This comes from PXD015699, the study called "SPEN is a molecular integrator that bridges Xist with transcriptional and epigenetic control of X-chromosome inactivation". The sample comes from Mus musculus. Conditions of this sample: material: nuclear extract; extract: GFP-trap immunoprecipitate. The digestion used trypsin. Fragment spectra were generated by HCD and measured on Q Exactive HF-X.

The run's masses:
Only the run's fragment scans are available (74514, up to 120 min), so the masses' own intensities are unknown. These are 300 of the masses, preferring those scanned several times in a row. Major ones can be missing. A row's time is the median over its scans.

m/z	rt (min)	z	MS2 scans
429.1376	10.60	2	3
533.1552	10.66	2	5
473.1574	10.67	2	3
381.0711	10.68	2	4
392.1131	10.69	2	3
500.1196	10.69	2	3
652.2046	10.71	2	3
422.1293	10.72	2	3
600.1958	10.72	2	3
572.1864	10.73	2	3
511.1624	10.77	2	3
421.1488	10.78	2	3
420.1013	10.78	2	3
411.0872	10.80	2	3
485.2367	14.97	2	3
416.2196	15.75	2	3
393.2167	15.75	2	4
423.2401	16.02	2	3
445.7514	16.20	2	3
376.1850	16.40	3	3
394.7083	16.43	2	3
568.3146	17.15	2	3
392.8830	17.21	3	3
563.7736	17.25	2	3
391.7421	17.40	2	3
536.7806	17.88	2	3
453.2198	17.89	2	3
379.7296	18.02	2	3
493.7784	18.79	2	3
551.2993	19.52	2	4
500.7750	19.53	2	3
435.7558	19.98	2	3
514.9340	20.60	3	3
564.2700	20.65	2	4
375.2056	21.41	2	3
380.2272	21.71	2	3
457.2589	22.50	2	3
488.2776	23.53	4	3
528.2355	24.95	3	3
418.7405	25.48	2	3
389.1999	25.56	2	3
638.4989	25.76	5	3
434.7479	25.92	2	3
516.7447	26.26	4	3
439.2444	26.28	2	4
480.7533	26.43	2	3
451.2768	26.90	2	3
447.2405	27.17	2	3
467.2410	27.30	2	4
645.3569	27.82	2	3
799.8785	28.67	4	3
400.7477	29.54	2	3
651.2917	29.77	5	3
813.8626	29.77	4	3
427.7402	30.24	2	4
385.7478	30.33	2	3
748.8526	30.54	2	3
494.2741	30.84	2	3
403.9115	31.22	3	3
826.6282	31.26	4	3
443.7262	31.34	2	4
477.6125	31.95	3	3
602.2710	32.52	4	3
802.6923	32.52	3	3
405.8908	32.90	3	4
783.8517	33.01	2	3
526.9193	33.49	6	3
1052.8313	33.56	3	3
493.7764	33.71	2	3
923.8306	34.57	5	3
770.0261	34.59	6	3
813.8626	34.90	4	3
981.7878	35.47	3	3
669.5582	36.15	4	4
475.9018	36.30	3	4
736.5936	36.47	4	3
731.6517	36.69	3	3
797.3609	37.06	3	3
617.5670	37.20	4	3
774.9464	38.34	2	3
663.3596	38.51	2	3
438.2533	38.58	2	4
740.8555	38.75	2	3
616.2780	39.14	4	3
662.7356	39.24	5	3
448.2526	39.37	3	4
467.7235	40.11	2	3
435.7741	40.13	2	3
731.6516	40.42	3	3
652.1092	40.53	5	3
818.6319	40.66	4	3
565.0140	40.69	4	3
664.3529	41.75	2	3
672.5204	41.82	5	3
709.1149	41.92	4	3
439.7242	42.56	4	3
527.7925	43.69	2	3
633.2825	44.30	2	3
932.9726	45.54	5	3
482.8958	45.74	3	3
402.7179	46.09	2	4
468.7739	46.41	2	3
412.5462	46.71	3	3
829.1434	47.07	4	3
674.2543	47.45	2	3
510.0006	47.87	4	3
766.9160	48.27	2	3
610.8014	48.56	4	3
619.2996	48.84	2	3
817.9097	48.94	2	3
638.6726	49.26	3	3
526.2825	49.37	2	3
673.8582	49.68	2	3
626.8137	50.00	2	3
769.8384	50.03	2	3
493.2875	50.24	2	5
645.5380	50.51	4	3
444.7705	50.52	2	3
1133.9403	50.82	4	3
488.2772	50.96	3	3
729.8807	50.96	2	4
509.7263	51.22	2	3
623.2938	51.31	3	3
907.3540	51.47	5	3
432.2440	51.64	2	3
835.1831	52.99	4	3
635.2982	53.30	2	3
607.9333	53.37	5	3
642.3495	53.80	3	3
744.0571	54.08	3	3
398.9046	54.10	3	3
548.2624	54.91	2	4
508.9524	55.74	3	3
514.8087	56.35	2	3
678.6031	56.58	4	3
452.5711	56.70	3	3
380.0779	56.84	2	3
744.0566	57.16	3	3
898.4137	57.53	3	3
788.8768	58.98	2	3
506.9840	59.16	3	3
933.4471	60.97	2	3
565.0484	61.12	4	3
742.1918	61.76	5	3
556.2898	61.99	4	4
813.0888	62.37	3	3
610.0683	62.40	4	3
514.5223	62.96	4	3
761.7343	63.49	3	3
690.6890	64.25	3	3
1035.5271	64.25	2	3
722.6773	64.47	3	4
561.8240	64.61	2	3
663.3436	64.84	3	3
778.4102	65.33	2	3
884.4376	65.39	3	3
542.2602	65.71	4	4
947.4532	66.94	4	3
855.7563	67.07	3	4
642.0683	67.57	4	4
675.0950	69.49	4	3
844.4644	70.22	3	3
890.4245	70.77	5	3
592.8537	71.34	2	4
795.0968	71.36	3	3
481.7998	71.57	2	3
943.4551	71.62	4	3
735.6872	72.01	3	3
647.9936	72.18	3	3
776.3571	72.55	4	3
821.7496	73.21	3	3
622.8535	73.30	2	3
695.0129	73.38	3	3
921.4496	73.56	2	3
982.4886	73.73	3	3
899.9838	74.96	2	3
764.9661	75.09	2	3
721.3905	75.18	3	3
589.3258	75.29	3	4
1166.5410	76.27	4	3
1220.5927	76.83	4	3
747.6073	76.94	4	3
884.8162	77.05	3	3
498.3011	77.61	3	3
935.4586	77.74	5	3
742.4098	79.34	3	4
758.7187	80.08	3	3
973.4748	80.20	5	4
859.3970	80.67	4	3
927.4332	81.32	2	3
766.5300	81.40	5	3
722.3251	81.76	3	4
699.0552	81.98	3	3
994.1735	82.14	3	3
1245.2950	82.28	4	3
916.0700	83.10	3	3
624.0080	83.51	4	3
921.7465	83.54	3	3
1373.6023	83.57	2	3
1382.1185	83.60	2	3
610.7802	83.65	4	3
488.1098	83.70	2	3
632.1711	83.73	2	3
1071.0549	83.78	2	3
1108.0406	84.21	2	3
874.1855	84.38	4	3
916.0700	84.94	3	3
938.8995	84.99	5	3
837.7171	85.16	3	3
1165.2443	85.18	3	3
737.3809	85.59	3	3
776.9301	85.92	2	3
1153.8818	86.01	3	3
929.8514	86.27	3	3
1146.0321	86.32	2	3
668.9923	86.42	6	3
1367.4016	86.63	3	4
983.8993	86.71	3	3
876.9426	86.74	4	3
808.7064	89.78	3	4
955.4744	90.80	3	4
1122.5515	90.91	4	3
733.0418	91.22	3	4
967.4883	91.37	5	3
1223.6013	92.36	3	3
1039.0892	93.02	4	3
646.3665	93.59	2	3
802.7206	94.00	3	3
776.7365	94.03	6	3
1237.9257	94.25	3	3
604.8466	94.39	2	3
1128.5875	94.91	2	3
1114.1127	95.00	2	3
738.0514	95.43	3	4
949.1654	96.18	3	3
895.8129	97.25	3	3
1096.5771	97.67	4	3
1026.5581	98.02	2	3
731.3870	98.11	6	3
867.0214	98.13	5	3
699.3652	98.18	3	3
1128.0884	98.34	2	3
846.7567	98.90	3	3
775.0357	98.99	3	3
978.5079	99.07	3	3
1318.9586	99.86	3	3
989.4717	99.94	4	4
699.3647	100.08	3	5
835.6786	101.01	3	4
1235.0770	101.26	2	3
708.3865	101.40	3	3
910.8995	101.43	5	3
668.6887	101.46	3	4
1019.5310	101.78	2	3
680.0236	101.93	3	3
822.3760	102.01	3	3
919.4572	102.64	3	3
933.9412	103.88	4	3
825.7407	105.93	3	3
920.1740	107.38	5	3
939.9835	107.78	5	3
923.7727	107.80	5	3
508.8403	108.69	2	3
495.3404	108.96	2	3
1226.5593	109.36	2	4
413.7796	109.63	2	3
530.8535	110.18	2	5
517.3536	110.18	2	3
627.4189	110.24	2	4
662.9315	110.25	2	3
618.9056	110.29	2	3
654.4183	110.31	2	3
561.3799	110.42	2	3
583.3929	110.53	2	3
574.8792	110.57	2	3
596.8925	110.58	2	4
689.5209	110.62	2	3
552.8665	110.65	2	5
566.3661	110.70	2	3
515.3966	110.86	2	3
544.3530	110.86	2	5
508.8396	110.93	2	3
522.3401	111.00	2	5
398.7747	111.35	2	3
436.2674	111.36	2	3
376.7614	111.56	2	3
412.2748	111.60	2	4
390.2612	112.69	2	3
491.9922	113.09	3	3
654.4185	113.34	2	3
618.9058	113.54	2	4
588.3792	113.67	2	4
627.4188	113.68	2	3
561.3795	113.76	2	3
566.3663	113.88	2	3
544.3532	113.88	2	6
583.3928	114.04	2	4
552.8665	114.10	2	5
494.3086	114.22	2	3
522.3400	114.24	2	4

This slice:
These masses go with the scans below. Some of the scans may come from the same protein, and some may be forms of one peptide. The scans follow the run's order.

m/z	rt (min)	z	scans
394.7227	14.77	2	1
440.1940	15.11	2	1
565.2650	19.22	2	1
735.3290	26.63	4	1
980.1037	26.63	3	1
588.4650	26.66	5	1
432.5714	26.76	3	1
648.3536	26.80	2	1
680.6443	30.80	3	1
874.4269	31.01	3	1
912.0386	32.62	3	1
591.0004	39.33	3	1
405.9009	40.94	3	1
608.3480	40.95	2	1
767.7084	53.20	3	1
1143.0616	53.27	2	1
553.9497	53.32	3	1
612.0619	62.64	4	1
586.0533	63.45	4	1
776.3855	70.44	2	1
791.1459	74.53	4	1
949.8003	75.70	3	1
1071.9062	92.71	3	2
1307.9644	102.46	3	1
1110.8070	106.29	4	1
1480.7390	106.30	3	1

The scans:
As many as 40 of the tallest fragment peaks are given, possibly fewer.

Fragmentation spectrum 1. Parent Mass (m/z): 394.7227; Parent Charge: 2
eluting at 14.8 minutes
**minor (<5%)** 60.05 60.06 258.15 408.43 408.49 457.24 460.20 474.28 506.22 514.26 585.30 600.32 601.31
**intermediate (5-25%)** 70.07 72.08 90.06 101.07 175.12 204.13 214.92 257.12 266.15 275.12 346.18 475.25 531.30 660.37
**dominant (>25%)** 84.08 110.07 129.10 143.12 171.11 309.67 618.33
Candidate: AVSGKGNR, 0.99
Fragment ions: 143.12 a2; 618.33 y6; 309.67 y6++; 84.08 immonium K-NH3; 171.11 b2; 72.08 immonium V; 346.18 y3; 531.30 y5; 175.12 y1; 266.15 y5++; 474.28 y4; 258.15 b3; 601.31 y6-NH3; 60.05 immonium S; 600.32 y6-H2O

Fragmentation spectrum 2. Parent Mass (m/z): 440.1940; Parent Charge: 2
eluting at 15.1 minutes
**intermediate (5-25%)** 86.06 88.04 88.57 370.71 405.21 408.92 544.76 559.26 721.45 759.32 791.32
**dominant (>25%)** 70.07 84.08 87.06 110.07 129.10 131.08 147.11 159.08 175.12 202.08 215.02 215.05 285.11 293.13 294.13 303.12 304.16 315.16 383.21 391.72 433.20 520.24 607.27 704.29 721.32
Candidate: ASNSSEER, 0.99
Fragment ions: 131.08 a2; 607.27 y5; 87.06 immonium N; 159.08 b2; 175.12 y1; 721.32 y6; 520.24 y4; 304.16 y2; 433.20 y3; 704.29 y6-NH3; 791.32 y7-NH3

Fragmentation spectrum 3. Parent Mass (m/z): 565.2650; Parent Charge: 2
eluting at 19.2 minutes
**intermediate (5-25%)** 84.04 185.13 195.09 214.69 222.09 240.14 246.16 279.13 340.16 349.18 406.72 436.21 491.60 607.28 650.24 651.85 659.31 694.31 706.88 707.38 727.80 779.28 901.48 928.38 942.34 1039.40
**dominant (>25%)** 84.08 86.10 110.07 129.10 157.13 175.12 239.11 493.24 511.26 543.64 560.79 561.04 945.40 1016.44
Candidate: LAN[Ammonia-loss]GPSNGSSSR, 0.70 or something else, 0.30
Fragment ions: 86.10 immonium L/I; 175.12 y1; 945.40 y10; 157.13 a2; 493.24 y5; 1016.44 y11; 185.13 b2; 607.28 y6; 694.31 b8; 349.18 y3; 928.38 y10-NH3

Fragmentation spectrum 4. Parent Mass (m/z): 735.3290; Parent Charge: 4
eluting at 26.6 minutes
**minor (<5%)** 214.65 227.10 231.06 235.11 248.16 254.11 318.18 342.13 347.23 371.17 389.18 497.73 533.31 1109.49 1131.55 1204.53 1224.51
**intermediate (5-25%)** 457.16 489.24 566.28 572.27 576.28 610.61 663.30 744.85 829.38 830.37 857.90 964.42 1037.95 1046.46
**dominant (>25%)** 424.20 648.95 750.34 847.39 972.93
Candidate: QRTSGSGFHREGSTPEDDFPSSSGNGNK, 0.90
Fragment ions: 972.93 b18++; 847.39 y9; 424.20 y9++; 648.95 b18+++; 750.34 y8; 1046.46 b19++; 964.42 b18-NH3++; 744.85 b14++; 663.30 y7; 457.16 int. PEDD; 830.37 y9-NH3; 857.90 b16++; 1037.95 b19-NH3++; 829.38 y9-H2O; 576.28 y6; 610.61 b17+++; 489.24 y5; 572.27 b16+++; 342.13 int. PED; 497.73 y10++; 227.10 int. PE; 1224.51 y12; 318.18 y3; 1109.49 y11; 231.06 int. DD

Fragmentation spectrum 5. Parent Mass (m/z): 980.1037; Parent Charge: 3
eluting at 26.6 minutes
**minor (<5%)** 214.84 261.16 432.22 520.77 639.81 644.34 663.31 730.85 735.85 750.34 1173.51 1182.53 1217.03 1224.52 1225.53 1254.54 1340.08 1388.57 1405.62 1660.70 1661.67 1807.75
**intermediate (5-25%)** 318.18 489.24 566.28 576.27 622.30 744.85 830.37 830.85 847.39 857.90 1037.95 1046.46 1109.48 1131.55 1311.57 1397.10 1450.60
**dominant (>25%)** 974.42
Same neutral mass as scan 4, at another charge and at about the same time. Shared peaks include scan 4's y3, y5, y6, y7, y8, y9, y11 and y12.
Candidate: QRTSGSGFHREGSTPEDDFPSSSGNGNK, 0.90
Fragment ions: 974.42 prec-NH3+++; 1046.46 b19++; 847.39 y9; 1109.48 y11; 1397.10 y27-NH3++; 744.85 b14++; 318.18 y3; 857.90 b16++; 830.37 y9-NH3; 489.24 y5; 576.27 y6; 1037.95 b19-NH3++; 622.30 b11++; 1450.60 y14; 663.31 y7; 735.85 b14-H2O++; 1225.53 b23++; 1173.51 b22-NH3++; 261.16 y2; 432.22 y4; 750.34 y8; 1224.52 y12; 1405.62 y27++; 1217.03 b23-NH3++

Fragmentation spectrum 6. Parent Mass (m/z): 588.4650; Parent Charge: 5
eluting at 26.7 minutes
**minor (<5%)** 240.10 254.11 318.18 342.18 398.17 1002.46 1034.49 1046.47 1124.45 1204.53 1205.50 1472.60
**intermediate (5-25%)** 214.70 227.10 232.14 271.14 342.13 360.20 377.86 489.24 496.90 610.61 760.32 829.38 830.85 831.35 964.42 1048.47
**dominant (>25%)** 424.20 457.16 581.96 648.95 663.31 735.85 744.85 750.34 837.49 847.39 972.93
Same neutral mass as scan 5, at another charge and at about the same time. The peaks in common include that scan's b14++, y3, y5, y7, y8 and y9.
Candidate: QRTSGSGFHREGSTPEDDFPSSSGNGNK, 0.90
Fragment ions: 648.95 b18+++; 972.93 b18++; 750.34 y8; 744.85 b14++; 457.16 int. PEDD; 424.20 y9++; 847.39 y9; 663.31 y7; 735.85 b14-H2O++; 610.61 b17+++; 964.42 b18-NH3++; 489.24 y5; 829.38 y9-H2O; 342.13 int. PED; 227.10 int. PE; 496.90 b14+++; 318.18 y3

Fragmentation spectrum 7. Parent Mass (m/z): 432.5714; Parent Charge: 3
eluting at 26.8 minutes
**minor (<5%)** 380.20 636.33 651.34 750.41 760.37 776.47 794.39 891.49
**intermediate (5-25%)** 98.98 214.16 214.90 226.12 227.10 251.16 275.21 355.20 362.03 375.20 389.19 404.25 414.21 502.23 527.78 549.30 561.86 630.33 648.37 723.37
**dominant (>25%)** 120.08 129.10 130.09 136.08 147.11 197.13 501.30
Candidate: QIYDKFPEKK, 0.99
Fragment ions: 129.10 y1-H2O; 136.08 immonium Y; 120.08 immonium F; 501.30 y4; 147.11 y1; 130.09 y1-NH3; 275.21 y2; 214.16 a2; 355.20 int. PEK; 251.16 y4++; 527.78 y8++; 227.10 int. PE; 648.37 y5; 502.23 b4-H2O; 404.25 y3; 891.49 y7; 776.47 y6

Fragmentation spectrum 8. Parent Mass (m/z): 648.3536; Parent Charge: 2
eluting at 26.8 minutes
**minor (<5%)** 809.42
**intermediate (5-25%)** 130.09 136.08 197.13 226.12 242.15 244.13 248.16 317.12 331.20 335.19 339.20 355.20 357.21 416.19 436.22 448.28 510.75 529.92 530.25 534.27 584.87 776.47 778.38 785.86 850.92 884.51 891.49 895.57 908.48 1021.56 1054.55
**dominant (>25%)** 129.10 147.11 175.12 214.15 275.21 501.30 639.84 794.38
The same neutral mass as scan 7, at another charge and at about the same time. Recurring here: scan 7's y1, y2, y4, y6 and y7.
Candidate: QIYDKFPEKK, 0.99
Fragment ions: 129.10 y1-H2O; 639.84 prec-NH3++; 214.15 a2; 147.11 y1; 275.21 y2; 501.30 y4; 1054.55 y8; 130.09 y1-NH3; 136.08 immonium Y; 355.20 int. PEK; 242.15 b2; 778.38 b6-NH3; 891.49 y7; 776.47 y6

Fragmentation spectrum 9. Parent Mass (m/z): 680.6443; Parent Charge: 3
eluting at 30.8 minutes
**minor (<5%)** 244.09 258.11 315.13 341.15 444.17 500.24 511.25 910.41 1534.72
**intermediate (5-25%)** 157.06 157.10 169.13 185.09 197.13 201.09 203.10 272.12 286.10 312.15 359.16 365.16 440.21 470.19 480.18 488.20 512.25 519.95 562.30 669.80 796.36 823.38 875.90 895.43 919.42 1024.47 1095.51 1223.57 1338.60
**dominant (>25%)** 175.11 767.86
Candidate: TTSSEPVDQAEVTSKDCSR, 0.99
Fragment ions: 767.86 y14++; 175.11 a2; 796.36 y7; 203.10 b2; 919.42 y17++; 669.80 y12++; 1024.47 y9; 185.09 b2-H2O; 1095.51 y10; 895.43 y8; 312.15 int. PVD; 169.13 int. PV-CO; 272.12 b3-H2O; 1338.60 y12; 365.16 y3; 823.38 y15-H2O++; 440.21 int. PVDQ; 1223.57 y11; 875.90 y16++; 197.13 int. PV; 201.09 int. AE; 480.18 y4; 488.20 b5-H2O; 359.16 b4-H2O; 511.25 int. PVDQA; 244.09 int. DQ; 444.17 int. DQAE; 315.13 int. DQA; 1534.72 y14; 910.41 y17-H2O++

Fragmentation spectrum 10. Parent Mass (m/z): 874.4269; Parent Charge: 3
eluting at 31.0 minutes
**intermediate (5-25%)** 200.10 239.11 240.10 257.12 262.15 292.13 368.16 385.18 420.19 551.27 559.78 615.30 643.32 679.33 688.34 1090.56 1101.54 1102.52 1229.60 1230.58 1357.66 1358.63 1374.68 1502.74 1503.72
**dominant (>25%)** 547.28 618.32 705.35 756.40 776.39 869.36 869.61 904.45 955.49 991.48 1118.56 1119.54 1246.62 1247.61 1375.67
Candidate: ETRQQLAQYQQQQSQASAPSTSR, 0.99
Fragment ions: 547.28 y5; 991.48 y10; 705.35 y7; 776.39 y8; 955.49 b8; 1119.54 y11; 1247.61 y12; 756.40 b6; 904.45 y9; 618.32 y6; 1246.62 b10; 1118.56 b9; 1375.67 y13; 257.12 int. QQ; 1374.68 b11; 643.32 b5; 1503.72 y14; 1102.52 y11-NH3; 292.13 int. QY; 1502.74 b12; 420.19 int. QYQ; 615.30 b10-NH3++; 679.33 b11-NH3++; 385.18 int. QQQ; 1101.54 b9-NH3; 1358.63 y13-NH3; 1229.60 b10-NH3; 200.10 int. AQ; 551.27 b9-NH3++; 559.78 b9++; 262.15 y2; 1357.66 b11-NH3

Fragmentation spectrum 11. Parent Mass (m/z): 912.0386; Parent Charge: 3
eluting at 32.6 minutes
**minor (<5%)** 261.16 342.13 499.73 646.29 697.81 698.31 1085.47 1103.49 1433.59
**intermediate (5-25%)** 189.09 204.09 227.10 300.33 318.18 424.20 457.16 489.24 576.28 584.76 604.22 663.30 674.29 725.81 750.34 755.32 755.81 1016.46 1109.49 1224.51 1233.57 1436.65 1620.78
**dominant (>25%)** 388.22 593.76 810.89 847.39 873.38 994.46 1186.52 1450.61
Against scan 4, the neutral mass is about 204.19 Da lighter. Recurring here: that scan's y5, y6, y7, y8, y9, y9++, y11 and y12. Moved by the same mass, divided by the ion's charge: scan 4's b16++ to 755.81 (b14++ here).
Candidate: TSGSGFHREGST[Phospho]PEDDFPSSSGNGNK, 0.70 or TSGSGFHREGS[Phospho]TPEDDFPSSSGNGNK, 0.10 or something else, 0.20
Fragment ions (first sequence): 847.39 y9; 593.76 b12-H3PO4++; 1186.52 b12-H3PO4; 1450.61 y14; 994.46 y10; 1224.51 y12; 750.34 y8; 725.81 y14++; 1109.49 y11; 424.20 y9++; 457.16 int. PEDD; 755.81 b14++; 663.30 y7; 576.28 y6; 1016.46 b10; 489.24 y5; 189.09 b2; 674.29 b7; 227.10 int. PE; 318.18 y3; 1433.59 y14-NH3; 1103.49 b11; 261.16 y2; 1085.47 b11-H2O; 646.29 a7; 499.73 b10-H2O++; 342.13 int. PED

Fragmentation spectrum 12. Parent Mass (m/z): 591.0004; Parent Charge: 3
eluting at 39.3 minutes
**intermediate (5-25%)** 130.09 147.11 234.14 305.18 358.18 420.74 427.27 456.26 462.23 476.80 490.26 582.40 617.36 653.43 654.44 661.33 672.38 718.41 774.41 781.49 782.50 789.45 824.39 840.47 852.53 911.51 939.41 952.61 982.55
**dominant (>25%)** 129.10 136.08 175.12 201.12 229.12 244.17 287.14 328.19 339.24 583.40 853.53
Candidate: LAARPYPAAAATGGVASVK, 0.90
Fragment ions: 136.08 immonium Y; 129.10 y1-H2O; 617.36 y7; 147.11 y1; 718.41 y8; 456.26 b9++; 672.38 b6; 840.47 b8; 911.51 b9; 358.18 int. PYP; 420.74 b8++; 789.45 y9; 130.09 y1-NH3; 982.55 b10
Probably mixed in: DLVAQAPLKPK/2 at m/z 590.36, with 229.12 b2; 244.17 y2; 328.19 b3; 582.40 y5; 653.43 y6; 781.49 y7; 852.53 y8

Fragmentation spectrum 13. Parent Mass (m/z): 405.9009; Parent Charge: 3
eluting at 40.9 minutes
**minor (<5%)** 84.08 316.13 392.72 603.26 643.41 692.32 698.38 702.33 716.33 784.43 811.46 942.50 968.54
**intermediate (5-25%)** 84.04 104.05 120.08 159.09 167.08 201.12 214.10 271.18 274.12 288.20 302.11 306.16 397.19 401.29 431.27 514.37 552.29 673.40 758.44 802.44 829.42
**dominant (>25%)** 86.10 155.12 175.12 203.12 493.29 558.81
Candidate: VMARDELILR, 0.99
Fragment ions: 558.81 y9++; 493.29 y8++; 86.10 immonium L/I; 175.12 y1; 203.12 a2; 104.05 immonium M; 401.29 y3; 288.20 y2; 271.18 y2-NH3; 758.44 y6; 514.37 y4; 84.04 immonium E-H2O; 702.33 b6; 643.41 y5

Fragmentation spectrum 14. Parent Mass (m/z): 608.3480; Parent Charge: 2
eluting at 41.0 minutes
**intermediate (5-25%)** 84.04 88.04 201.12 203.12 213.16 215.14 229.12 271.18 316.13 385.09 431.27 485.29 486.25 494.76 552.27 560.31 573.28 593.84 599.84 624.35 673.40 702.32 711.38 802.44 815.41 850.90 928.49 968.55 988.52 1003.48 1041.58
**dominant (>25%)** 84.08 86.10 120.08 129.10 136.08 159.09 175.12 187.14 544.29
Candidate: VMARDELILR, 0.98
Fragment ions: 86.10 immonium L/I; 175.12 y1; 84.04 immonium E-H2O; 203.12 a2; 928.49 b8; 968.55 y8-NH3; 271.18 y2-NH3; 573.28 b5; 815.41 b7; 599.84 prec-NH3++; 1041.58 b9; 702.32 b6; 88.04 immonium D

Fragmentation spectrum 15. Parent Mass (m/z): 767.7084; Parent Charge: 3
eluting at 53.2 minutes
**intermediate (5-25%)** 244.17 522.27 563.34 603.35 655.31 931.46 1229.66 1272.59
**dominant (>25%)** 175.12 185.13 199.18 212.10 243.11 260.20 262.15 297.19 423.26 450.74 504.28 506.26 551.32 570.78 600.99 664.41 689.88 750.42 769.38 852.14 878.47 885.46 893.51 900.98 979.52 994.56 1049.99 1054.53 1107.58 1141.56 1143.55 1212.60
Candidate: LATKEQEM[Oxidation]QECTTQIQYLK, 0.90
Fragment ions: 185.13 b2; 423.26 y3; 994.56 y8; 664.41 y5; 893.51 y7; 551.32 y4; 260.20 y2; 1049.99 y17-H2O++

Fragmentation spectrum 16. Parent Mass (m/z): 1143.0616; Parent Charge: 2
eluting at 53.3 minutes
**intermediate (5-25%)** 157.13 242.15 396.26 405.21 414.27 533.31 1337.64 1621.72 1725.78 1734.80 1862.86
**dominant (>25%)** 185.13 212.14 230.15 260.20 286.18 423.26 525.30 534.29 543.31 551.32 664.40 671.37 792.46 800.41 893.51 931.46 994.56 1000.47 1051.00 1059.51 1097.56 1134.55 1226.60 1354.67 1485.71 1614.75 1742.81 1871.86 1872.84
Relative to scan 15, the neutral mass is about 15.99 Da lighter. Shared peaks include that scan's b2, y2, y3, y4, y5, y7 and y8.
Candidate: LATKEQEMQECTTQIQYLK, 0.99
Fragment ions: 551.32 y4; 423.26 y3; 230.15 int. TK; 543.31 b5; 1134.55 prec-NH3++; 1485.71 y12; 664.40 y5; 800.41 b7; 260.20 y2; 1226.60 y10; 671.37 b6; 1354.67 y11; 1097.56 y9; 1871.86 y15; 1614.75 y13; 1051.00 y17++; 931.46 b8; 1742.81 y14; 185.13 b2; 525.30 b5-H2O; 1000.47 y16++; 1059.51 b9; 994.56 y8; 534.29 y4-NH3; 212.14 int. TK-H2O; 792.46 y6; 893.51 y7; 286.18 b3; 396.26 b4-H2O; 1734.80 b15; 1725.78 y14-NH3; 414.27 b4; 533.31 y4-H2O; 157.13 a2; 1337.64 y11-NH3; 405.21 int. IQY; 242.15 int. QI; 1621.72 b14; 1862.86 b16

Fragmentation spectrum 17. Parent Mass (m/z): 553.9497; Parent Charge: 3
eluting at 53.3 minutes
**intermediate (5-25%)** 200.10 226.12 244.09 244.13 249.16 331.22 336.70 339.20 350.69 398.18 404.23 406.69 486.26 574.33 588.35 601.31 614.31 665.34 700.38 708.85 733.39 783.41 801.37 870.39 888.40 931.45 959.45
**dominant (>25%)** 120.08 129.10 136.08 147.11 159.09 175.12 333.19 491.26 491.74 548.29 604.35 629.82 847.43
Candidate: DKLEQAQNELSAWK, 0.99
Fragment ions: 129.10 y1-H2O; 491.26 y4; 159.09 immonium W; 604.35 y5; 147.11 y1; 333.19 y2; 847.43 y7; 226.12 b2-H2O; 614.31 b5; 244.13 b2; 404.23 y3; 733.39 y6; 486.26 b4; 339.20 b3-H2O

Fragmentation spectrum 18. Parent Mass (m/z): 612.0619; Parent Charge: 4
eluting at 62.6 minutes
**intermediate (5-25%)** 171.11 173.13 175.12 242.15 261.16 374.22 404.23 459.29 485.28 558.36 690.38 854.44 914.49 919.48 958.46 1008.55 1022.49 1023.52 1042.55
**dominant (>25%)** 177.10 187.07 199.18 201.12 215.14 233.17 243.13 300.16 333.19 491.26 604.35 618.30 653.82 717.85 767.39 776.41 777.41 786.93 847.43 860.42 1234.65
Against scan 17, the neutral mass is about 785.39 Da heavier. Recurring here: scan 17's y2, y3, y4, y5 and y7.
Candidate: GELEQTKDKLEQAQNELSAWK, 0.90
Fragment ions: 491.26 y4; 604.35 y5; 187.07 b2; 847.43 y7; 333.19 y2; 300.16 b3; 404.23 y3; 958.46 y8-NH3

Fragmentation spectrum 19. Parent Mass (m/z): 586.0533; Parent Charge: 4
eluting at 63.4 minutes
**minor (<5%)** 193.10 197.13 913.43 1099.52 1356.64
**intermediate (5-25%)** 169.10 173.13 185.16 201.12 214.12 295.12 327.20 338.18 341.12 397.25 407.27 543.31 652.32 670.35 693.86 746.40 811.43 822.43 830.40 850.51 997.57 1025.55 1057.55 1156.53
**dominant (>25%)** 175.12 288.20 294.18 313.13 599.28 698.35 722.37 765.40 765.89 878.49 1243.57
Candidate: ERSPEVLSGGEDGAVRLWDLR, 0.90
Fragment ions: 288.20 y2; 698.35 b6; 599.28 b5; 765.89 y14++; 722.37 y13++; 175.12 y1; 543.31 y9++; 693.86 y12++; 811.43 b7; 822.43 y15++; 201.12 int. LS; 670.35 a6; 173.13 int. LS-CO

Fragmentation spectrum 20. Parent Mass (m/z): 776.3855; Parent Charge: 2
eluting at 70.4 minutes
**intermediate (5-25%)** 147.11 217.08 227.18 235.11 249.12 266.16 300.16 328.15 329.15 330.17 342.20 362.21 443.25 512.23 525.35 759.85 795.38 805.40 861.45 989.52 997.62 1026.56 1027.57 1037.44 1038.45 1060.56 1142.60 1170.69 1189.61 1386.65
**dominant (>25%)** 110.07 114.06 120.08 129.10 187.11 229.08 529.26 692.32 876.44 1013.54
Candidate: SFQEALAIYPPCGR, 0.99
Fragment ions: 120.08 immonium F; 529.26 y5; 692.32 y6; 876.44 y8; 805.40 y7; 235.11 b2; 989.52 y9; 1060.56 y10; 1189.61 y11; 512.23 y5-NH3

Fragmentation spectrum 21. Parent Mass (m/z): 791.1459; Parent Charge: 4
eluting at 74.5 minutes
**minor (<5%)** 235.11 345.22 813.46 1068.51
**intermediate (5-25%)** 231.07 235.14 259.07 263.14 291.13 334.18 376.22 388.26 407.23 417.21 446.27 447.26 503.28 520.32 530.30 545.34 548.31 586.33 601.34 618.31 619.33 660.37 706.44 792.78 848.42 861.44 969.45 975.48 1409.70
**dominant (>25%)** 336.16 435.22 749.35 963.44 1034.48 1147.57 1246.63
Candidate: WKQYEAYVQALEGKYTDLNSNDVTGLR, 0.90
Fragment ions: 446.27 y4; 861.44 y8; 975.48 y9; 545.34 y5; 969.45 b7; 660.37 y6; 345.22 y3; 1068.51 b8
Probably mixed in: TAYVLADVMDDQLK/2 at m/z 791.40, with 336.16 b3; 388.26 y3; 435.22 b4; 503.28 y4; 548.31 b5; 618.31 y5; 749.35 y6; 848.42 y7; 963.44 y8; 1034.48 y9; 1147.57 y10; 1246.63 y11; 1409.70 y12

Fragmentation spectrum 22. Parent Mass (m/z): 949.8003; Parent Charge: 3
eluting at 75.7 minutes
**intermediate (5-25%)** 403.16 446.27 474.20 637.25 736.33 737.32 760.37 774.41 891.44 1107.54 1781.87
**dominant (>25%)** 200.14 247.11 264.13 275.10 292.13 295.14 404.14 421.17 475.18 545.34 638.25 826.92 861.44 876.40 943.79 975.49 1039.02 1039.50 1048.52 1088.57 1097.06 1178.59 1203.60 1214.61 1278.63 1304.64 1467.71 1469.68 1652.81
Compared with scan 21, the neutral mass is about 314.18 Da lighter. Recurring here: that scan's y4, y5, y8 and y9.
Candidate: QYEAYVQALEGKYTDLNSNDVTGLR, 0.99
Fragment ions: 475.18 b4-NH3; 975.49 y9; 1467.71 y13; 404.14 b3-NH3; 1304.64 y12; 1088.57 y10; 861.44 y8; 264.13 a2; 1097.06 y20++; 1039.02 y19-NH3++; 1178.59 y21++; 943.79 prec-H2O+++; 1278.63 y23++; 638.25 b5-NH3; 1203.60 y11; 545.34 y5; 275.10 b2-NH3; 292.13 b2; 1652.81 y15; 421.17 b3; 826.92 y15++; 446.27 y4; 891.44 y16++; 736.33 b6-H2O; 737.32 b6-NH3; 474.20 b4-H2O; 774.41 y7; 403.16 b3-H2O; 1781.87 y16

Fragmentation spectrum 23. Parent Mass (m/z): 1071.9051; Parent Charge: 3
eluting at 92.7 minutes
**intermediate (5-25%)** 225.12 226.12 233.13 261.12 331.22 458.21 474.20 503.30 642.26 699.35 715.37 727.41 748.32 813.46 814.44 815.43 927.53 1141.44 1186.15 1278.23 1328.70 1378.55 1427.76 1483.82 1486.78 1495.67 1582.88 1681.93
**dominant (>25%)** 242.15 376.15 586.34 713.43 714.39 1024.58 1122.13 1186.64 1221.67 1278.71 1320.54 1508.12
Candidate: LQSNSEIAQGILDYVVETTKPISPANQGIK, 0.90
Fragment ions: 1024.58 y10; 1221.67 y23++; 1122.13 y21++; 242.15 b2; 814.44 y8; 1486.78 y28++; 1582.88 y15; 1278.23 y24++; 727.41 y7; 1483.82 y14; 1186.15 y22++; 225.12 b2-NH3; 927.53 y9; 642.26 b6-NH3; 1681.93 y16

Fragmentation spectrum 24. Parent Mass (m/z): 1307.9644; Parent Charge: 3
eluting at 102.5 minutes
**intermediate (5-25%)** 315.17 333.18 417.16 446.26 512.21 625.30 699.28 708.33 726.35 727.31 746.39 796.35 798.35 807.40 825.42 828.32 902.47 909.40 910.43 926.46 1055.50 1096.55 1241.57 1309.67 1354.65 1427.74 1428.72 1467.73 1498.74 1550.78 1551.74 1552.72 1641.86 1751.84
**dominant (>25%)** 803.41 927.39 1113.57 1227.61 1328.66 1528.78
Candidate: VMYDFAAEPGNNELTVTEGEIITVTNPNVGGGWLEGK, 0.90
Fragment ions: 1113.57 y11; 1328.66 y13; 803.41 y8; 927.39 b8; 1528.78 y15; 1227.61 y12; 1427.74 y14; 1641.86 y16; 798.35 b7; 727.31 b6; 625.30 int. PGNNEL; 902.47 y9; 446.26 y4; 333.18 y3; 512.21 int. PGNNE; 746.39 y7; 417.16 int. TEGE; 315.17 y3-H2O; 1096.55 y11-NH3

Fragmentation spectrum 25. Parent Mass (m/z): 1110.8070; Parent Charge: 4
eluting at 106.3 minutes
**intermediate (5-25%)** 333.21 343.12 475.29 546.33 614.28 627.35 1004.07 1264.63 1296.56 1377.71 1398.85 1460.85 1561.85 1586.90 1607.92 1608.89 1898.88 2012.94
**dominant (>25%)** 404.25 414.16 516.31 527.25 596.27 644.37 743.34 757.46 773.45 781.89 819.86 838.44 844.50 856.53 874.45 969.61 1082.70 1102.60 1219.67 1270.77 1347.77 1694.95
Candidate: YSEELKSSQDELNDFIIQLDEEVEGMQSTILVLQQQLK, 0.90
Fragment ions: 969.61 y8; 757.46 y6; 856.53 y7; 644.37 y5; 819.86 b14++; 1082.70 y9; 1270.77 y11; 516.31 y4; 1898.88 b16; 627.35 y5-NH3; 1296.56 b11; 1586.90 y14

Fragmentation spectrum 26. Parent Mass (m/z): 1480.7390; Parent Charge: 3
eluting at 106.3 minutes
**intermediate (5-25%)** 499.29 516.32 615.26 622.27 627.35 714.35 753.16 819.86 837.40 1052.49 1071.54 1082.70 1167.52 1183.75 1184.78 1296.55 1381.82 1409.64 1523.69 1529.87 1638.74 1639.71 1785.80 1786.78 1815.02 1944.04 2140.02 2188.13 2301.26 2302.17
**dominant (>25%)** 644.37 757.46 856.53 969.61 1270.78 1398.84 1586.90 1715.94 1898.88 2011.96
Same neutral mass as scan 25, in a different charge state and at about the same time. The peaks in common include scan 25's y4, y5, y6, y7, y8, y9, y11 and y14.
Candidate: YSEELKSSQDELNDFIIQLDEEVEGMQSTILVLQQQLK, 0.99
Fragment ions: 757.46 y6; 1586.90 y14; 969.61 y8; 1715.94 y15; 856.53 y7; 1270.78 y11; 644.37 y5; 1898.88 b16; 1398.84 y12; 2011.96 b17; 1183.75 y10; 1082.70 y9; 516.32 y4; 1815.02 y16; 2188.13 y19; 1409.64 b12; 1785.80 b15; 1638.74 b14; 1529.87 y13; 819.86 b14++; 1167.52 b10; 1296.55 b11; 1523.69 b13; 1381.82 y12-NH3; 627.35 y5-NH3; 1944.04 y17; 2140.02 b18; 622.27 b5; 837.40 b7; 499.29 y4-NH3; 1052.49 b9

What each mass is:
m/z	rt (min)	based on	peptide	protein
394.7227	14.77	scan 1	AVSGKGNR	Wtap
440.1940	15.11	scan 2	ASNSSEER	Wtap
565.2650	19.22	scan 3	LAN[Ammonia-loss]GPSNGSSSR (uncertain)	Wtap, if the peptide is right
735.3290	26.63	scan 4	QRTSGSGFHREGSTPEDDFPSSSGNGNK	Wtap
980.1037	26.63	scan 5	QRTSGSGFHREGSTPEDDFPSSSGNGNK	Wtap
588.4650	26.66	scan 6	QRTSGSGFHREGSTPEDDFPSSSGNGNK	Wtap
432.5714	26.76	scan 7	QIYDKFPEKK	Tead1 (or a close relative)
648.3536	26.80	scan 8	QIYDKFPEKK	Tead1 (or a close relative)
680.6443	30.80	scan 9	TTSSEPVDQAEVTSKDCSR	Wtap
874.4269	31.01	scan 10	ETRQQLAQYQQQQSQASAPSTSR	Wtap
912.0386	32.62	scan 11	TSGSGFHREGST[Phospho]PEDDFPSSSGNGNK (uncertain)	Wtap, if the peptide is right
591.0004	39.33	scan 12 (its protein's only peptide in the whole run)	LAARPYPAAAATGGVASVK	Xpa (rests on one peptide)
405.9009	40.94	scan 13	VMARDELILR	Wtap
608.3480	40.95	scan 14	VMARDELILR	Wtap
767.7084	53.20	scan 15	LATKEQEM[Oxidation]QECTTQIQYLK	Wtap
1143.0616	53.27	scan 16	LATKEQEMQECTTQIQYLK	Wtap
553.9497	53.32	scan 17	DKLEQAQNELSAWK	Wtap
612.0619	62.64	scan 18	GELEQTKDKLEQAQNELSAWK	Wtap
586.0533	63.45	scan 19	ERSPEVLSGGEDGAVRLWDLR	Thoc6
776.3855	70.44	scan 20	SFQEALAIYPPCGR	Tead1 (or a close relative)
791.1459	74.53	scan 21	WKQYEAYVQALEGKYTDLNSNDVTGLR	Wtap
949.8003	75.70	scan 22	QYEAYVQALEGKYTDLNSNDVTGLR	Wtap
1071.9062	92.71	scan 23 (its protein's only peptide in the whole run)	LQSNSEIAQGILDYVVETTKPISPANQGIK	Krit1 (rests on one peptide)
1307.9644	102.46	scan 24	VMYDFAAEPGNNELTVTEGEIITVTNPNVGGGWLEGK	Snx9
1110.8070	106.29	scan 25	YSEELKSSQDELNDFIIQLDEEVEGMQSTILVLQQQLK	Wtap
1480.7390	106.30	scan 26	YSEELKSSQDELNDFIIQLDEEVEGMQSTILVLQQQLK	Wtap

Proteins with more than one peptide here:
- Scans 1, 2, 4, 5, 6, 9, 10, 13, 14, 15, 16, 17, 18, 21, 22, 25 and 26: 12 peptides of Pre-mRNA-splicing regulator WTAP (Wtap, Q9ER69). These scans cover residues 20-56, 80-98, 126-146, 193-272, 285-320 and 367-374 of its 396 residues. Scans 3 and 11 may belong here too.
- Scans 7, 8 and 20: 2 peptides of Transcriptional enhancer factor TEF-1 (Tead1, P30051). These scans cover residues 42-55 and 261-270 of its 426 residues. Each could also come from a close relative.